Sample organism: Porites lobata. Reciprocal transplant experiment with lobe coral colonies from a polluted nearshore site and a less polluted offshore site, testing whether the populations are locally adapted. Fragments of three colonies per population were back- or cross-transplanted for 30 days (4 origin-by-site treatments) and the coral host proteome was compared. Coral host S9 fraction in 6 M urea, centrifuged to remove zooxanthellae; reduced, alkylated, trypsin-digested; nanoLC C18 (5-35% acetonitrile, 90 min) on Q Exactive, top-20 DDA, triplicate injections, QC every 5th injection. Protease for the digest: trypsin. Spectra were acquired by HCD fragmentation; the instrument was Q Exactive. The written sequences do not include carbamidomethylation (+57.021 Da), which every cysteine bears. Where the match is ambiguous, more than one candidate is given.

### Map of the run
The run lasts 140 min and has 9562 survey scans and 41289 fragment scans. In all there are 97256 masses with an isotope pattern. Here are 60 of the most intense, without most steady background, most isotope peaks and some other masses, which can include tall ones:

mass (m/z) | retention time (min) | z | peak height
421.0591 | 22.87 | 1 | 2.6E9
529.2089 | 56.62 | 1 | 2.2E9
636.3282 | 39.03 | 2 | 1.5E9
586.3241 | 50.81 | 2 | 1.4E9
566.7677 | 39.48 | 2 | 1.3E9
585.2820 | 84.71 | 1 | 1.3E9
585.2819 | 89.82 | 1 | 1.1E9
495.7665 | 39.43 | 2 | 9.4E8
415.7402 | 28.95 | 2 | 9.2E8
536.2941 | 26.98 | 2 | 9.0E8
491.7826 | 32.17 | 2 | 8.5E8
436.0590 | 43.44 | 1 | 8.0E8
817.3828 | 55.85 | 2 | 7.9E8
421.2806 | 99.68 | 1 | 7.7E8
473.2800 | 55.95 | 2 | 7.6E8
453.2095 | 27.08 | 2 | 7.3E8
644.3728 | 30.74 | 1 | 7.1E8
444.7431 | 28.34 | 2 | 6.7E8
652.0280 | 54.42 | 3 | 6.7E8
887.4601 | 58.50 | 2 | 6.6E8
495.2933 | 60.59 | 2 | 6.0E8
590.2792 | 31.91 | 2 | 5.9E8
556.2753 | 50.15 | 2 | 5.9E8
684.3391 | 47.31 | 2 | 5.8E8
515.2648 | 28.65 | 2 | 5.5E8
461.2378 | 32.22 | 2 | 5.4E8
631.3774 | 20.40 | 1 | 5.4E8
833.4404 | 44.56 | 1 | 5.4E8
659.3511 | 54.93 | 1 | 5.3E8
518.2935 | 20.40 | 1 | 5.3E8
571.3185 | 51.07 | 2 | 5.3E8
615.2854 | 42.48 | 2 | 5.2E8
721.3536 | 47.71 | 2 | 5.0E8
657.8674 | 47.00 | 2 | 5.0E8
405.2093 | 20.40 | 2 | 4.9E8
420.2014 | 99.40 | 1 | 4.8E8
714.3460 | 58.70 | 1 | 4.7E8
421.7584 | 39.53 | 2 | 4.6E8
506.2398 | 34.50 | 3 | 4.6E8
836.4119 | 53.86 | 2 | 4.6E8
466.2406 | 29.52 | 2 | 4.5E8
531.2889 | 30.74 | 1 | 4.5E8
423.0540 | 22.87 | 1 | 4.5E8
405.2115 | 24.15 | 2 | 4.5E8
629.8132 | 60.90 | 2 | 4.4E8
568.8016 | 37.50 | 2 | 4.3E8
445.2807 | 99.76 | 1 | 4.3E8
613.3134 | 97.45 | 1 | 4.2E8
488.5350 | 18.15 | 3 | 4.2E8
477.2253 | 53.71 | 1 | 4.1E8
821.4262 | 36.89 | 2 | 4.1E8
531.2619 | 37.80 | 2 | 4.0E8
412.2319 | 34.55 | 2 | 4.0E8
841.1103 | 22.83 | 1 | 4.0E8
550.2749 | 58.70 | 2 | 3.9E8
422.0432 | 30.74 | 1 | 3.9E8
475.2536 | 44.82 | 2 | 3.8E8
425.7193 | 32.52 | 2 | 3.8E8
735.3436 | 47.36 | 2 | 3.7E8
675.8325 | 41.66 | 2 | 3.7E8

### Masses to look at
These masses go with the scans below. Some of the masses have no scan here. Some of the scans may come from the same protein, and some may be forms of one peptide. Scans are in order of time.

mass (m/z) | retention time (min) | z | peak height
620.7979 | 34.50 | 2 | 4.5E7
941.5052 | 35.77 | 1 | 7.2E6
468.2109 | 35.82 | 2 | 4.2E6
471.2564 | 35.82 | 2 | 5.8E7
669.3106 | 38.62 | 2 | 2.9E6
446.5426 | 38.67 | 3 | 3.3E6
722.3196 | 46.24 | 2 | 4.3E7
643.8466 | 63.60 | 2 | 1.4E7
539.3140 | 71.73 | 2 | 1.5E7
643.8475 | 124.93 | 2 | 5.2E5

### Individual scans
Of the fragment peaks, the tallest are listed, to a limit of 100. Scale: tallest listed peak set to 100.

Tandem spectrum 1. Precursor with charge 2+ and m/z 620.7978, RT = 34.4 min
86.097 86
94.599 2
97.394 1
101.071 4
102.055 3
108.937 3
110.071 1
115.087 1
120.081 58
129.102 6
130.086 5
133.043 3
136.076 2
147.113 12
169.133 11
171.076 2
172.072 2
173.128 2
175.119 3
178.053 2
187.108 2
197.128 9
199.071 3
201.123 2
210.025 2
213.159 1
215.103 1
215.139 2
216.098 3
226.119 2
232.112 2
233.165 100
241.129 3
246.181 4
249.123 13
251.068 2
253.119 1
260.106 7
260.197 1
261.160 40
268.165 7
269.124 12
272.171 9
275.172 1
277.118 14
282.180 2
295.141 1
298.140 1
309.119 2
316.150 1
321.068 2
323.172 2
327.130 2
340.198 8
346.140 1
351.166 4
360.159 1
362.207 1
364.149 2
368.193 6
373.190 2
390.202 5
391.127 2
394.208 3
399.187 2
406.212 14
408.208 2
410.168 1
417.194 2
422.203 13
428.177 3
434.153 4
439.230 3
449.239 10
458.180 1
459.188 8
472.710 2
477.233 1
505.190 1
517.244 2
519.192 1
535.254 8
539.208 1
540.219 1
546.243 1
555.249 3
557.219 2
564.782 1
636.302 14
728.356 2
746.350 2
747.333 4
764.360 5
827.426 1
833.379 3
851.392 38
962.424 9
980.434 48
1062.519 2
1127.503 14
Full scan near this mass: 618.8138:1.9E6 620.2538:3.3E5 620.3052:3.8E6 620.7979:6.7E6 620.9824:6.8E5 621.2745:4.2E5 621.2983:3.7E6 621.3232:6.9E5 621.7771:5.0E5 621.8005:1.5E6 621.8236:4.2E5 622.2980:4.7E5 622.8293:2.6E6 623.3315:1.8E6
First choice: IFESQTECVK
Estimated confidence: 0.99
Source protein: Myotrophin (PLOB_00001902, A0ABN8Q7F4)
Annotated peaks: 86.097 [imm. L/I], 101.071 [imm. Q], 102.055 [imm. E], 120.081 [imm. F], 129.102 [y1-H2O], 130.086 [y1-NH3], 133.043 [imm. C(cam)], 147.113 [y1], 216.098 [internal-SQ], 232.112 [internal-CV-CO], 233.165 [a2], 246.181 [y2], 249.123 [internal-FE-CO], 260.106 [internal-CV], 261.160 [b2], 277.118 [internal-FE], 346.140 [internal-FES-H2O], 362.207 [a3], 364.149 [internal-FES], 390.202 [b3], 391.127 [internal-TEC], 406.212 [y3], 417.194 [y7-H2O²⁺], 449.239 [a4], 477.233 [b4], 517.244 [y4-H2O], 535.254 [y4], 555.249 [y9-H2O²⁺], 636.302 [y5], 746.350 [y6-H2O], 747.333 [y6-NH3], 764.360 [y6], 833.379 [y7-H2O], 851.392 [y7], 962.424 [y8-H2O], 980.434 [y8], 1127.503 [y9]

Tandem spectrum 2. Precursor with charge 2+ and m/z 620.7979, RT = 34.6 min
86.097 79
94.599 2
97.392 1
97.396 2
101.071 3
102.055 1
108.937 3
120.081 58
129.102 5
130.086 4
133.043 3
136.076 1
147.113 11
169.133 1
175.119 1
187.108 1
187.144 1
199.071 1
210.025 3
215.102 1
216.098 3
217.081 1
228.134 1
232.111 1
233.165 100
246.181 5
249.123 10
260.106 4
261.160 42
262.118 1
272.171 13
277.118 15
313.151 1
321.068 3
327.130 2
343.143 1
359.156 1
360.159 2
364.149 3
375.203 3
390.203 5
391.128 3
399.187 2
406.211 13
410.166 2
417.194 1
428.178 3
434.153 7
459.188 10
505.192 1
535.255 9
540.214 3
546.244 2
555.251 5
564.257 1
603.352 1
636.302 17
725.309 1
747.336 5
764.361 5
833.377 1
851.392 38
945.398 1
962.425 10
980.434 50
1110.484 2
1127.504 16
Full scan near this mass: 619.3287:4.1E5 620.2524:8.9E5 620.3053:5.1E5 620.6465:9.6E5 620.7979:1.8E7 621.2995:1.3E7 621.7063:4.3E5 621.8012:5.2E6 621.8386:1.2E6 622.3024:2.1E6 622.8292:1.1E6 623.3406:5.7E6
Same precursor as scan 1 and at about the same time. The peaks in common include scan 1's y2, y3, y4, y5, y6, y7, y8 and y9.
First choice: IFESQTECVK
Estimated confidence: 0.99
Source protein: Myotrophin (PLOB_00001902, A0ABN8Q7F4)
Annotated peaks: 86.097 [imm. L/I], 101.071 [imm. Q], 102.055 [imm. E], 120.081 [imm. F], 129.102 [y1-H2O], 130.086 [y1-NH3], 133.043 [imm. C(cam)], 147.113 [y1], 199.071 [internal-ES-H2O], 216.098 [internal-SQ], 217.081 [internal-ES], 232.111 [internal-CV-CO], 233.165 [a2], 246.181 [y2], 249.123 [internal-FE-CO], 260.106 [internal-CV], 261.160 [b2], 277.118 [internal-FE], 359.156 [internal-QTE], 364.149 [internal-FES], 390.203 [b3], 391.128 [internal-TEC], 406.211 [y3], 417.194 [y7-H2O²⁺], 535.255 [y4], 555.251 [y9-H2O²⁺], 564.257 [y9²⁺], 636.302 [y5], 747.336 [y6-NH3], 764.361 [y6], 833.377 [y7-H2O], 851.392 [y7], 962.425 [y8-H2O], 980.434 [y8], 1110.484 [y9-NH3], 1127.504 [y9]

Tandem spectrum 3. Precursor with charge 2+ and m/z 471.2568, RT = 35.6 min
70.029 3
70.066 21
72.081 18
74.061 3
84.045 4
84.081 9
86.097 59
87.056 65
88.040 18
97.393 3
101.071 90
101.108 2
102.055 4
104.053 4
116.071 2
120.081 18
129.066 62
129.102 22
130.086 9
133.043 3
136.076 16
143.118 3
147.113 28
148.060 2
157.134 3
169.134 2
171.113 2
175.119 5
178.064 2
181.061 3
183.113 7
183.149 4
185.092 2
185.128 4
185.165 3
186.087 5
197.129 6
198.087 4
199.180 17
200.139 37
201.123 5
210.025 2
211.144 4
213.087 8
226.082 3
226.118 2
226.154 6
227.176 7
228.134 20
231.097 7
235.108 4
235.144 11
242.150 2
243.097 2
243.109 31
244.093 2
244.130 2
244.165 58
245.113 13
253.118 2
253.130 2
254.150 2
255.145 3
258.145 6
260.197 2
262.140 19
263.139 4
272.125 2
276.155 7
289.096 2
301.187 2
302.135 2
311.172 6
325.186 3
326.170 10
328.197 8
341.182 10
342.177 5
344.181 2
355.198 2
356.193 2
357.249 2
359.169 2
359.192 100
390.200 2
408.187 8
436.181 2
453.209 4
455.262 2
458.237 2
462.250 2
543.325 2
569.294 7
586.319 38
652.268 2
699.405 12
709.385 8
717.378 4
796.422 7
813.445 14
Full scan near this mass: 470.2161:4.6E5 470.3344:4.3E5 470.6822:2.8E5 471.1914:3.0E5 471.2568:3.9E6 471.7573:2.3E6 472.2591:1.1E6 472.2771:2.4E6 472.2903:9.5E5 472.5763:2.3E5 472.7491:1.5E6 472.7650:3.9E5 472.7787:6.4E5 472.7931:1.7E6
First choice: GANINLPDK
Estimated confidence: 0.85
Next best: anything else (0.15)
Source protein: Myotrophin (PLOB_00001902, A0ABN8Q7F4)
Annotated peaks: 70.066 [imm. P], 84.081 [imm. K-NH3], 86.097 [imm. L/I], 87.056 [imm. N], 88.040 [imm. D], 101.071 [a2], 101.108 [imm. K], 129.066 [b2], 129.102 [y1-H2O], 130.086 [y1-NH3], 147.113 [y1], 183.149 [internal-LP-CO], 185.092 [internal-PD-CO], 186.087 [internal-AN], 200.139 [internal-NI-CO], 211.144 [internal-LP], 213.087 [internal-PD], 226.082 [b3-NH3], 228.134 [internal-NI], 243.109 [b3], 244.130 [y2-H2O], 245.113 [y2-NH3], 262.140 [y2], 325.186 [internal-NLP], 326.170 [internal-LPD], 328.197 [a4], 341.182 [y3-H2O], 342.177 [internal-NIN], 356.193 [b4], 359.192 [y3], 453.209 [b5-NH3], 455.262 [internal-NINL], 462.250 [precursor-H2O²⁺], 569.294 [y5-NH3], 586.319 [y5], 699.405 [y6], 796.422 [y7-NH3], 813.445 [y7]

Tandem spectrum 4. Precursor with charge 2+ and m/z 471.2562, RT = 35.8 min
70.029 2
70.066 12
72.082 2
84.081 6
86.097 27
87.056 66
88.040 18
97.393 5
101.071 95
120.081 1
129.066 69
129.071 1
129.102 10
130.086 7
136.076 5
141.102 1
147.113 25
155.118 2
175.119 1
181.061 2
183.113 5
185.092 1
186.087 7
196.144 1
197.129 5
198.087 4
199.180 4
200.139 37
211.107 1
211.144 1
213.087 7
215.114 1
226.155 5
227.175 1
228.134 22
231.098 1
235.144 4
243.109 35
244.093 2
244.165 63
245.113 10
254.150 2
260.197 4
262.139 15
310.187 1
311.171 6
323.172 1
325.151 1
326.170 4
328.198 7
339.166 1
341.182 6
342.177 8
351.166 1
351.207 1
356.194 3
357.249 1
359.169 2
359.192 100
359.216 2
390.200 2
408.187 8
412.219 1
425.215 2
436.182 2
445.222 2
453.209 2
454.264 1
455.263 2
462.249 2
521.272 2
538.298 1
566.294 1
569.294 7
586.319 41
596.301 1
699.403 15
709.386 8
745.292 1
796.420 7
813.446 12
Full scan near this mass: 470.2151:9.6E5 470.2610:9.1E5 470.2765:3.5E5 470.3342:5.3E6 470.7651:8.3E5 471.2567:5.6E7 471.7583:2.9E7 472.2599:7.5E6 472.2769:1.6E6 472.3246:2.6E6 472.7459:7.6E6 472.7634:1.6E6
The same precursor as scan 3 and at about the same time. The peaks in common include that scan's b3, b4, y1, y2, y3, y5, y6 and y7.
First choice: GANINLPDK
Estimated confidence: 0.90
Source protein: Myotrophin (PLOB_00001902, A0ABN8Q7F4)
Annotated peaks: 70.066 [imm. P], 84.081 [imm. K-NH3], 86.097 [imm. L/I], 87.056 [imm. N], 88.040 [imm. D], 101.071 [a2], 129.066 [b2], 129.102 [y1-H2O], 130.086 [y1-NH3], 147.113 [y1], 185.092 [internal-PD-CO], 186.087 [internal-AN], 200.139 [internal-NI-CO], 211.144 [internal-LP], 213.087 [internal-PD], 215.114 [a3], 228.134 [internal-NI], 243.109 [b3], 245.113 [y2-NH3], 262.139 [y2], 326.170 [internal-LPD], 328.198 [a4], 339.166 [b4-NH3], 341.182 [y3-H2O], 342.177 [internal-NIN], 356.194 [b4], 359.192 [y3], 453.209 [b5-NH3], 454.264 [y4-H2O], 455.263 [internal-NINL], 462.249 [precursor-H2O²⁺], 566.294 [b6-NH3], 569.294 [y5-NH3], 586.319 [y5], 699.403 [y6], 796.420 [y7-NH3], 813.446 [y7]

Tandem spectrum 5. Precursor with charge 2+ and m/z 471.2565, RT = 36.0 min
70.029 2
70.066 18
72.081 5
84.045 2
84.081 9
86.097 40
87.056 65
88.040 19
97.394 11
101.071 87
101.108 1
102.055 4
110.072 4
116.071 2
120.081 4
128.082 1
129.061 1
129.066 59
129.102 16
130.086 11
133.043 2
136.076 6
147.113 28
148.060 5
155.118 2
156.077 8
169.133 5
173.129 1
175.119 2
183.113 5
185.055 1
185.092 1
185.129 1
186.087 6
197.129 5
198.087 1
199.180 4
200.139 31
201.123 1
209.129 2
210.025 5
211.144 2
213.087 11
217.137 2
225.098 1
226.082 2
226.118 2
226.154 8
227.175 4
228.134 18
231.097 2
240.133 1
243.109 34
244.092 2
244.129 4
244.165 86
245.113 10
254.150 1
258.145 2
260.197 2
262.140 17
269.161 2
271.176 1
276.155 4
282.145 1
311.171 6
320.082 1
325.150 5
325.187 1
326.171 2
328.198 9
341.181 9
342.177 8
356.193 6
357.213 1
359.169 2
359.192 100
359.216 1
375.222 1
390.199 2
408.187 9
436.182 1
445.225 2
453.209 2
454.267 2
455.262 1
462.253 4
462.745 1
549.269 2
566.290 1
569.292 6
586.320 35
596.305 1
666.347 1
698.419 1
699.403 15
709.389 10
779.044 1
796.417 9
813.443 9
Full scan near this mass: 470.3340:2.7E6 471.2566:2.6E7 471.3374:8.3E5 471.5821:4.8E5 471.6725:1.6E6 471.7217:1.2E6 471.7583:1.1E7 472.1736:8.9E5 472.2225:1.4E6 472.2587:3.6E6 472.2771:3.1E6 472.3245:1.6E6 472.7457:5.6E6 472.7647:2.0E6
Same precursor as scan 3 and at about the same time. Shared peaks include that scan's b3, b4, y1, y2, y3, y5, y6 and y7.
First choice: GANINLPDK
Estimated confidence: 0.90
Source protein: Myotrophin (PLOB_00001902, A0ABN8Q7F4)
Annotated peaks: 70.066 [imm. P], 84.081 [imm. K-NH3], 86.097 [imm. L/I], 87.056 [imm. N], 88.040 [imm. D], 101.071 [a2], 101.108 [imm. K], 129.066 [b2], 129.102 [y1-H2O], 130.086 [y1-NH3], 147.113 [y1], 185.092 [internal-PD-CO], 186.087 [internal-AN], 200.139 [internal-NI-CO], 211.144 [internal-LP], 213.087 [internal-PD], 225.098 [b3-H2O], 226.082 [b3-NH3], 228.134 [internal-NI], 243.109 [b3], 244.129 [y2-H2O], 245.113 [y2-NH3], 262.140 [y2], 325.187 [internal-NLP], 326.171 [internal-LPD], 328.198 [a4], 341.181 [y3-H2O], 342.177 [internal-NIN], 356.193 [b4], 359.192 [y3], 453.209 [b5-NH3], 454.267 [y4-H2O], 455.262 [internal-NINL], 462.253 [precursor-H2O²⁺], 462.745 [precursor-NH3²⁺], 566.290 [b6-NH3], 569.292 [y5-NH3], 586.320 [y5], 699.403 [y6], 796.417 [y7-NH3], 813.443 [y7]

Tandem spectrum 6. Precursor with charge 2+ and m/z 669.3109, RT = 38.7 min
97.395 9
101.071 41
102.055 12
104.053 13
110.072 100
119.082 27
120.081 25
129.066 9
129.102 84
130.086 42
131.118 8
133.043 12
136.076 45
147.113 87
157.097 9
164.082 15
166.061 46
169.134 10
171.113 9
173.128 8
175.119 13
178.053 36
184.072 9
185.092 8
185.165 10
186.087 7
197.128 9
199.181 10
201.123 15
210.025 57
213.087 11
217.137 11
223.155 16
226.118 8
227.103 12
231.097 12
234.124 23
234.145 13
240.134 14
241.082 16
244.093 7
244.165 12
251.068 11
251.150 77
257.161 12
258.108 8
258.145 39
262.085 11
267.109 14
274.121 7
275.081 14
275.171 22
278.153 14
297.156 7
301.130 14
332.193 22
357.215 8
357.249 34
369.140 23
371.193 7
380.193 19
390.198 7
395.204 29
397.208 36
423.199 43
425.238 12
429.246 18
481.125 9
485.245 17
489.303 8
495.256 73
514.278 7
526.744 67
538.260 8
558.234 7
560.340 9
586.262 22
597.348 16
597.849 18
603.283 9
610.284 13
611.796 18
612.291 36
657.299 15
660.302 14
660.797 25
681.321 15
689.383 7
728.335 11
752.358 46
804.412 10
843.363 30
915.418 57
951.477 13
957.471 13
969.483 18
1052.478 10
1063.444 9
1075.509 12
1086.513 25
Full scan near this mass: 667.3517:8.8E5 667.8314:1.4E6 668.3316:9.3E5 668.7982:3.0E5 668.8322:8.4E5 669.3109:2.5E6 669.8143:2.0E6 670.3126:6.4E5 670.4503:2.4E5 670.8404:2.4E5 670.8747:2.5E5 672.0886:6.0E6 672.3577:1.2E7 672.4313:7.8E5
First choice: N(+0.98)GLHYAADYGQK
Estimated confidence: 0.98
Source protein: Myotrophin (PLOB_00001902, A0ABN8Q7F4)
Annotated peaks: 101.071 [imm. Q], 110.072 [imm. H], 129.102 [y1-H2O], 130.086 [y1-NH3], 136.076 [imm. Y], 147.113 [y1], 257.161 [y2-H2O], 258.108 [internal-AAD], 258.145 [a3], 275.171 [y2], 332.193 [y3], 395.204 [a4], 423.199 [b4], 495.256 [y4], 526.744 [y9²⁺], 586.262 [b5], 603.283 [y11-NH3²⁺], 610.284 [y5], 611.796 [y11²⁺], 657.299 [b6], 660.302 [precursor-H2O²⁺], 660.797 [precursor-NH3²⁺], 681.321 [y6], 728.335 [b7], 752.358 [y7], 843.363 [b8], 915.418 [y8], 1052.478 [y9], 1063.444 [b10]

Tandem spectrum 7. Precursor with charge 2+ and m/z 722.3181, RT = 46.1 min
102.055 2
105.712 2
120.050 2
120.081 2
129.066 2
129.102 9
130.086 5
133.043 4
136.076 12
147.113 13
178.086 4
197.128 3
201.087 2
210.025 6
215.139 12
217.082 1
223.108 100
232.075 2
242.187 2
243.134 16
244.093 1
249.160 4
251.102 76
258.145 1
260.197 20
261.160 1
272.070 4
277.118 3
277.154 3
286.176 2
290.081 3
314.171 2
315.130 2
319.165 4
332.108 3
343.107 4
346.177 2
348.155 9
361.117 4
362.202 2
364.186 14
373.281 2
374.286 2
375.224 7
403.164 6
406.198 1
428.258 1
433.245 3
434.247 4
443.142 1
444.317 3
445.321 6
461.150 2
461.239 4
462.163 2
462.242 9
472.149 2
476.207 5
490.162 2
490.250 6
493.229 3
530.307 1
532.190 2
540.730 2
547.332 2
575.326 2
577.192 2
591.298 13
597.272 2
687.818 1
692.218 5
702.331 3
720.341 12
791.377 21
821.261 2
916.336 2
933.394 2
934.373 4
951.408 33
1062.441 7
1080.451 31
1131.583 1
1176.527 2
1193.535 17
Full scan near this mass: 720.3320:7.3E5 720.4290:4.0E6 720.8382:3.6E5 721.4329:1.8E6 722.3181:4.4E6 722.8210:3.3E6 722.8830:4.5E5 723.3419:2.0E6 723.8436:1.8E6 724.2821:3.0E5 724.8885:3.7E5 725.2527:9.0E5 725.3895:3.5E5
First choice: SYLECAETDDIK
Estimated confidence: 0.99
Source protein: Myotrophin (PLOB_00001902, A0ABN8Q7F4)
Annotated peaks: 102.055 [imm. E], 129.102 [y1-H2O], 130.086 [y1-NH3], 133.043 [imm. C(cam)], 136.076 [imm. Y], 147.113 [y1], 201.087 [internal-AE], 215.139 [internal-LE-CO], 217.082 [internal-TD], 223.108 [a2], 232.075 [internal-CA], 242.187 [y2-H2O], 243.134 [internal-LE], 249.160 [internal-YL-CO], 251.102 [b2], 260.197 [y2], 272.070 [internal-EC-H2O], 277.154 [internal-YL], 290.081 [internal-EC], 332.108 [internal-TDD], 343.107 [internal-ECA-H2O], 346.177 [b3-H2O], 361.117 [internal-ECA], 364.186 [b3], 375.224 [y3], 403.164 [internal-LEC], 406.198 [internal-YLE], 461.150 [internal-ETDD], 462.163 [internal-CAET], 476.207 [y8²⁺], 490.162 [internal-ECAE], 490.250 [y4], 493.229 [b4], 540.730 [y9²⁺], 591.298 [y5], 597.272 [y10²⁺], 702.331 [y6-H2O], 720.341 [y6], 791.377 [y7], 933.394 [y8-H2O], 934.373 [y8-NH3], 951.408 [y8], 1062.441 [y9-H2O], 1080.451 [y9], 1193.535 [y10]

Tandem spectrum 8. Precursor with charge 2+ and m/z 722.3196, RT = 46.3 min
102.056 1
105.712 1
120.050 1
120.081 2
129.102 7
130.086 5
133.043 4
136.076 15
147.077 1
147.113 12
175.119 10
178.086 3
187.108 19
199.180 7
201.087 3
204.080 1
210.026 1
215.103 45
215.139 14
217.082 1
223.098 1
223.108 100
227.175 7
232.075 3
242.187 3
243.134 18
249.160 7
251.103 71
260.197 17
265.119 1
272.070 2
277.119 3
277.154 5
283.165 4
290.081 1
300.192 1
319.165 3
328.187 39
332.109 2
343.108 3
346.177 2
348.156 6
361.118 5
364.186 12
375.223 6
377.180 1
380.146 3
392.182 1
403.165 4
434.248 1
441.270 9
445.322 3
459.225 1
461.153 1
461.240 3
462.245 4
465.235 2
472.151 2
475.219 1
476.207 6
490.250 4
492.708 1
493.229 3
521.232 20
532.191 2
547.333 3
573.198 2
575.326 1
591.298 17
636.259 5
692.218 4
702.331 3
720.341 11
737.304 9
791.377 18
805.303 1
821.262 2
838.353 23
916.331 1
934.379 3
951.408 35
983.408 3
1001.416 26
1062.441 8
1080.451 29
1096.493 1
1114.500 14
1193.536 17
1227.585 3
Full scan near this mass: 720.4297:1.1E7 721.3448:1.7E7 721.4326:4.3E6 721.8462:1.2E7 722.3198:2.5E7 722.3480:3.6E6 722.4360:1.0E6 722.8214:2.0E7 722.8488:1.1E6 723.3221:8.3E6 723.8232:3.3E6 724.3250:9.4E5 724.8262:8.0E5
The same precursor as scan 7 and at about the same time. Shared peaks include that scan's y4, y5, y6, y7, y8, y8²⁺, y9 and y10.
First choice: SYLECAETDDIK
Estimated confidence: 0.99
Source protein: Myotrophin (PLOB_00001902, A0ABN8Q7F4)
Annotated peaks: 102.056 [imm. E], 129.102 [y1-H2O], 130.086 [y1-NH3], 133.043 [imm. C(cam)], 136.076 [imm. Y], 147.113 [y1], 201.087 [internal-AE], 204.080 [internal-CA-CO], 215.139 [internal-LE-CO], 217.082 [internal-TD], 223.108 [a2], 232.075 [internal-CA], 242.187 [y2-H2O], 243.134 [internal-LE], 249.160 [internal-YL-CO], 251.103 [b2], 260.197 [y2], 272.070 [internal-EC-H2O], 277.154 [internal-YL], 290.081 [internal-EC], 332.109 [internal-TDD], 343.108 [internal-ECA-H2O], 346.177 [b3-H2O], 361.118 [internal-ECA], 364.186 [b3], 375.223 [y3], 403.165 [internal-LEC], 461.153 [internal-ETDD], 465.235 [a4], 475.219 [b4-H2O], 476.207 [y8²⁺], 490.250 [y4], 493.229 [b4], 591.298 [y5], 702.331 [y6-H2O], 720.341 [y6], 791.377 [y7], 934.379 [y8-NH3], 951.408 [y8], 1062.441 [y9-H2O], 1080.451 [y9], 1193.536 [y10]
Further peaks fit a co-eluting peptide: DVILYTTDGSSDR [z=2] - 175.119 [y1], 215.103 [b2], 328.187 [b3], 377.180 [y3], 441.270 [b4], 521.232 [y5], 636.259 [y6], 737.304 [y7], 838.353 [y8], 1001.416 [y9], 1114.500 [y10], 1227.585 [y11]

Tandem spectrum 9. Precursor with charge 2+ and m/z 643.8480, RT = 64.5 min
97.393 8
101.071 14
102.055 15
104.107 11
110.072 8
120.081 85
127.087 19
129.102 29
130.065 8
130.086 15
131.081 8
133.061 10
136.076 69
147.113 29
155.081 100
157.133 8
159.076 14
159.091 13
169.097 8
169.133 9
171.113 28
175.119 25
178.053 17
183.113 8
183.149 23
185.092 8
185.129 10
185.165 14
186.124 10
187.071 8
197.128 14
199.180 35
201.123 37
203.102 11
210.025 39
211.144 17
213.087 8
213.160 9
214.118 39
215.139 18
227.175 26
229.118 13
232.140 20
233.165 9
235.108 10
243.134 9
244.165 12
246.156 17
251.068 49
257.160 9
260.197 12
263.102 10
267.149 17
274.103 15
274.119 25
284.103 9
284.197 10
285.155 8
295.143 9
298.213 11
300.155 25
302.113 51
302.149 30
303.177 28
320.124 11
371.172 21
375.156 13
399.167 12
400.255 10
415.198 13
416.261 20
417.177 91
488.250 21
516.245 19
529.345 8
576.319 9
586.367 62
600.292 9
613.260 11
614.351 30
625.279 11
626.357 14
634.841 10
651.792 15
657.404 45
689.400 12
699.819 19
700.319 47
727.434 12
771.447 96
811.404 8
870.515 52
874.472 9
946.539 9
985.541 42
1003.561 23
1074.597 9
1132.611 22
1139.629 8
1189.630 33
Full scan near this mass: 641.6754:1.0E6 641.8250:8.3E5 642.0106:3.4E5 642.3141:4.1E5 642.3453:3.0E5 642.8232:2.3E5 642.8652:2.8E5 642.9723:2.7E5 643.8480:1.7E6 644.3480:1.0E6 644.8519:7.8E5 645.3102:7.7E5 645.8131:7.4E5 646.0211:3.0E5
First choice: PGFDVNAGLLAGR
Estimated confidence: 0.99
Source protein: Myotrophin (PLOB_00001902, A0ABN8Q7F4)
Annotated peaks: 120.081 [imm. F], 127.087 [a2], 155.081 [b2], 175.119 [y1], 232.140 [y2], 284.197 [internal-GLL], 285.155 [internal-VNA], 298.213 [internal-LLA], 302.149 [b3], 303.177 [y3], 320.124 [internal-GFD], 399.167 [b4-H2O], 416.261 [y4], 417.177 [b4], 488.250 [a5], 516.245 [b5], 529.345 [y5], 586.367 [y6], 613.260 [b6-NH3], 634.841 [precursor-H2O²⁺], 657.404 [y7], 771.447 [y8], 870.515 [y9], 985.541 [y10], 1132.611 [y11], 1189.630 [y12]

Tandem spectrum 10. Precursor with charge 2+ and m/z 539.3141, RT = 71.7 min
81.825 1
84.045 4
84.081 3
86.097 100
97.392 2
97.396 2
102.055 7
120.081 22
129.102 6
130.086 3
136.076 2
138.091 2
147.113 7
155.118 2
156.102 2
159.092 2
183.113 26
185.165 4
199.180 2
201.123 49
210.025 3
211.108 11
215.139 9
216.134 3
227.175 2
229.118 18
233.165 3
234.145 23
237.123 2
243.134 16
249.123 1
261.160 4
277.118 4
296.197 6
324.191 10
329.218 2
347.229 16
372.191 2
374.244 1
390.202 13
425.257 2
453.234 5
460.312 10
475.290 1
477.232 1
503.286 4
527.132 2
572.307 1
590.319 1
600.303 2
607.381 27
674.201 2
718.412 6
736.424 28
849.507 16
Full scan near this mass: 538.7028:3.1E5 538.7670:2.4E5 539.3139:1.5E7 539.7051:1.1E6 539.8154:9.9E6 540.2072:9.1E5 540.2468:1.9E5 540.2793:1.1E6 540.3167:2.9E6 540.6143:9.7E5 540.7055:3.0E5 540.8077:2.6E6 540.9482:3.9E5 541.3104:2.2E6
First choice: EVIEFLLSK
Estimated confidence: 0.99
Source protein: Myotrophin (PLOB_00001902, A0ABN8Q7F4)
Annotated peaks: 84.045 [imm. E-H2O], 84.081 [imm. K-NH3], 86.097 [imm. L/I], 102.055 [a1], 120.081 [imm. F], 129.102 [y1-H2O], 130.086 [y1-NH3], 147.113 [y1], 199.180 [internal-LL-CO], 201.123 [a2], 211.108 [b2-H2O], 215.139 [internal-IE-CO], 216.134 [y2-H2O], 227.175 [internal-LL], 229.118 [b2], 233.165 [internal-FL-CO], 234.145 [y2], 243.134 [internal-IE], 249.123 [internal-EF-CO], 261.160 [internal-FL], 277.118 [internal-EF], 324.191 [b3-H2O], 329.218 [y3-H2O], 347.229 [y3], 372.191 [internal-IEF-H2O], 374.244 [internal-FLL], 390.202 [internal-IEF], 425.257 [y7²⁺], 453.234 [b4-H2O], 460.312 [y4], 503.286 [internal-IEFL], 600.303 [b5-H2O], 607.381 [y5], 718.412 [y6-H2O], 736.424 [y6], 849.507 [y7]

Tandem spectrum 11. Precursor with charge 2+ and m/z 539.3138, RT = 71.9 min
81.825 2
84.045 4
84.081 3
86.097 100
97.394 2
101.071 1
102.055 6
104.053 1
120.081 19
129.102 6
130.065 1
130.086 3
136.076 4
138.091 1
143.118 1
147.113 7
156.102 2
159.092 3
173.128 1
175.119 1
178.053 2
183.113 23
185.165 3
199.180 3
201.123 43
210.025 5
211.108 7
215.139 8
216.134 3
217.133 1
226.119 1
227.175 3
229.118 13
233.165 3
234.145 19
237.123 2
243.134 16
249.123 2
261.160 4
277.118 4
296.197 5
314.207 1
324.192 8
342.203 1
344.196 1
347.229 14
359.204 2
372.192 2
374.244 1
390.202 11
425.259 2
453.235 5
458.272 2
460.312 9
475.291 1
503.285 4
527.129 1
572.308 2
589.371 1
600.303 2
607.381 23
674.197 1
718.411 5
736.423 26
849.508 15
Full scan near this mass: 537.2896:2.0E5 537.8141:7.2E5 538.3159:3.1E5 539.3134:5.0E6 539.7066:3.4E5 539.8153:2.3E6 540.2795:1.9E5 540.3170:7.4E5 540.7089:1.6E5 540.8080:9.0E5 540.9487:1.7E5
The same precursor as scan 10 and at about the same time. Recurring here: that scan's y1, y2, y3, y4, y5, y6, y7 and y7²⁺.
First choice: EVIEFLLSK
Estimated confidence: 0.99
Source protein: Myotrophin (PLOB_00001902, A0ABN8Q7F4)
Annotated peaks: 84.045 [imm. E-H2O], 84.081 [imm. K-NH3], 86.097 [imm. L/I], 102.055 [a1], 120.081 [imm. F], 129.102 [y1-H2O], 130.086 [y1-NH3], 147.113 [y1], 199.180 [internal-LL-CO], 201.123 [a2], 211.108 [b2-H2O], 215.139 [internal-IE-CO], 216.134 [y2-H2O], 227.175 [internal-LL], 229.118 [b2], 233.165 [internal-FL-CO], 234.145 [y2], 243.134 [internal-IE], 249.123 [internal-EF-CO], 261.160 [internal-FL], 277.118 [internal-EF], 314.207 [a3], 324.192 [b3-H2O], 342.203 [b3], 347.229 [y3], 372.192 [internal-IEF-H2O], 374.244 [internal-FLL], 390.202 [internal-IEF], 425.259 [y7²⁺], 453.235 [b4-H2O], 460.312 [y4], 503.285 [internal-IEFL], 589.371 [y5-H2O], 600.303 [b5-H2O], 607.381 [y5], 718.411 [y6-H2O], 736.423 [y6], 849.508 [y7]

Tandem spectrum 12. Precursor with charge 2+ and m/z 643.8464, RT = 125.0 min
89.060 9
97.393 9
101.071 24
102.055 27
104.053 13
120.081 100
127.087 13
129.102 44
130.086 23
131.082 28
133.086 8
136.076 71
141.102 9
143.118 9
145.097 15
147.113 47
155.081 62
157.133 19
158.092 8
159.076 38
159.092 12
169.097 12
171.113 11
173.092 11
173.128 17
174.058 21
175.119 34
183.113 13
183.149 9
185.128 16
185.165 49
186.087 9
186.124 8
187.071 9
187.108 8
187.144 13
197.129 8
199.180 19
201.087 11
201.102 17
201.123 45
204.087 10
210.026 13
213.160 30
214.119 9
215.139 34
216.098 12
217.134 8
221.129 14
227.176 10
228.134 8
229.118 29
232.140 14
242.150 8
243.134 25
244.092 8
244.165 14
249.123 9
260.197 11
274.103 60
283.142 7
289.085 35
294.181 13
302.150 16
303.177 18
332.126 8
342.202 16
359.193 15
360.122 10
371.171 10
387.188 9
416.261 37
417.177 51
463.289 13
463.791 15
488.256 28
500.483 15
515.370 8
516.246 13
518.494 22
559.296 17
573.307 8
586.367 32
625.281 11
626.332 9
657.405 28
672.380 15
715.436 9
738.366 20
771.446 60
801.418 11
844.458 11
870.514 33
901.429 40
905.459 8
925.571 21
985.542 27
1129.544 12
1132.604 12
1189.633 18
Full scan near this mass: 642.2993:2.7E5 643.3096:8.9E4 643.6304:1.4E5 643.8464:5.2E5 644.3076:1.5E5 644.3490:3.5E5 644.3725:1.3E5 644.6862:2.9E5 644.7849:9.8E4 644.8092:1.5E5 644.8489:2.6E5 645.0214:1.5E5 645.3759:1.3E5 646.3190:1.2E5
Same precursor as scan 9, but 60 min later. Recurring here: scan 9's y4, y6, y7, y8, y9, y10, y11 and y12.
First choice: PGFDVNAGLLAGR
Estimated confidence: 0.99
Source protein: Myotrophin (PLOB_00001902, A0ABN8Q7F4)
Annotated peaks: 120.081 [imm. F], 127.087 [a2], 155.081 [b2], 158.092 [y1-NH3], 175.119 [y1], 232.140 [y2], 242.150 [internal-AGL], 302.150 [b3], 303.177 [y3], 416.261 [y4], 417.177 [b4], 516.246 [b5], 586.367 [y6], 657.405 [y7], 771.446 [y8], 870.514 [y9], 985.542 [y10], 1132.604 [y11], 1189.633 [y12]

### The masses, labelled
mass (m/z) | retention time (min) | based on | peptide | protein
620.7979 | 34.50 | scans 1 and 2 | IFESQTECVK | Myotrophin (A0ABN8Q7F4)
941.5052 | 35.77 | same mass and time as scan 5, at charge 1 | GANINLPDK | Myotrophin (A0ABN8Q7F4)
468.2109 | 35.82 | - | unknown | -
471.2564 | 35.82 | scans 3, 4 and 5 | GANINLPDK | Myotrophin (A0ABN8Q7F4)
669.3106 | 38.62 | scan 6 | N(+0.98)GLHYAADYGQK | Myotrophin (A0ABN8Q7F4)
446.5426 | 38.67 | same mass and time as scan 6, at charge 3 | N(+0.98)GLHYAADYGQK | Myotrophin (A0ABN8Q7F4)
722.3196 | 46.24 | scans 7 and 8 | SYLECAETDDIK | Myotrophin (A0ABN8Q7F4)
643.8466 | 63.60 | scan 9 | PGFDVNAGLLAGR | Myotrophin (A0ABN8Q7F4)
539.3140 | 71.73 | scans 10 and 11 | EVIEFLLSK | Myotrophin (A0ABN8Q7F4)
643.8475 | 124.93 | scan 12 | PGFDVNAGLLAGR | Myotrophin (A0ABN8Q7F4)

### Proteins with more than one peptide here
- Scans 1, 2, 3, 4, 5, 6, 7, 8, 9, 10, 11 and 12: 6 peptides of Myotrophin (PLOB_00001902, A0ABN8Q7F4). These scans cover residues 24-66, 76-85 and 103-114 of its 118 residues.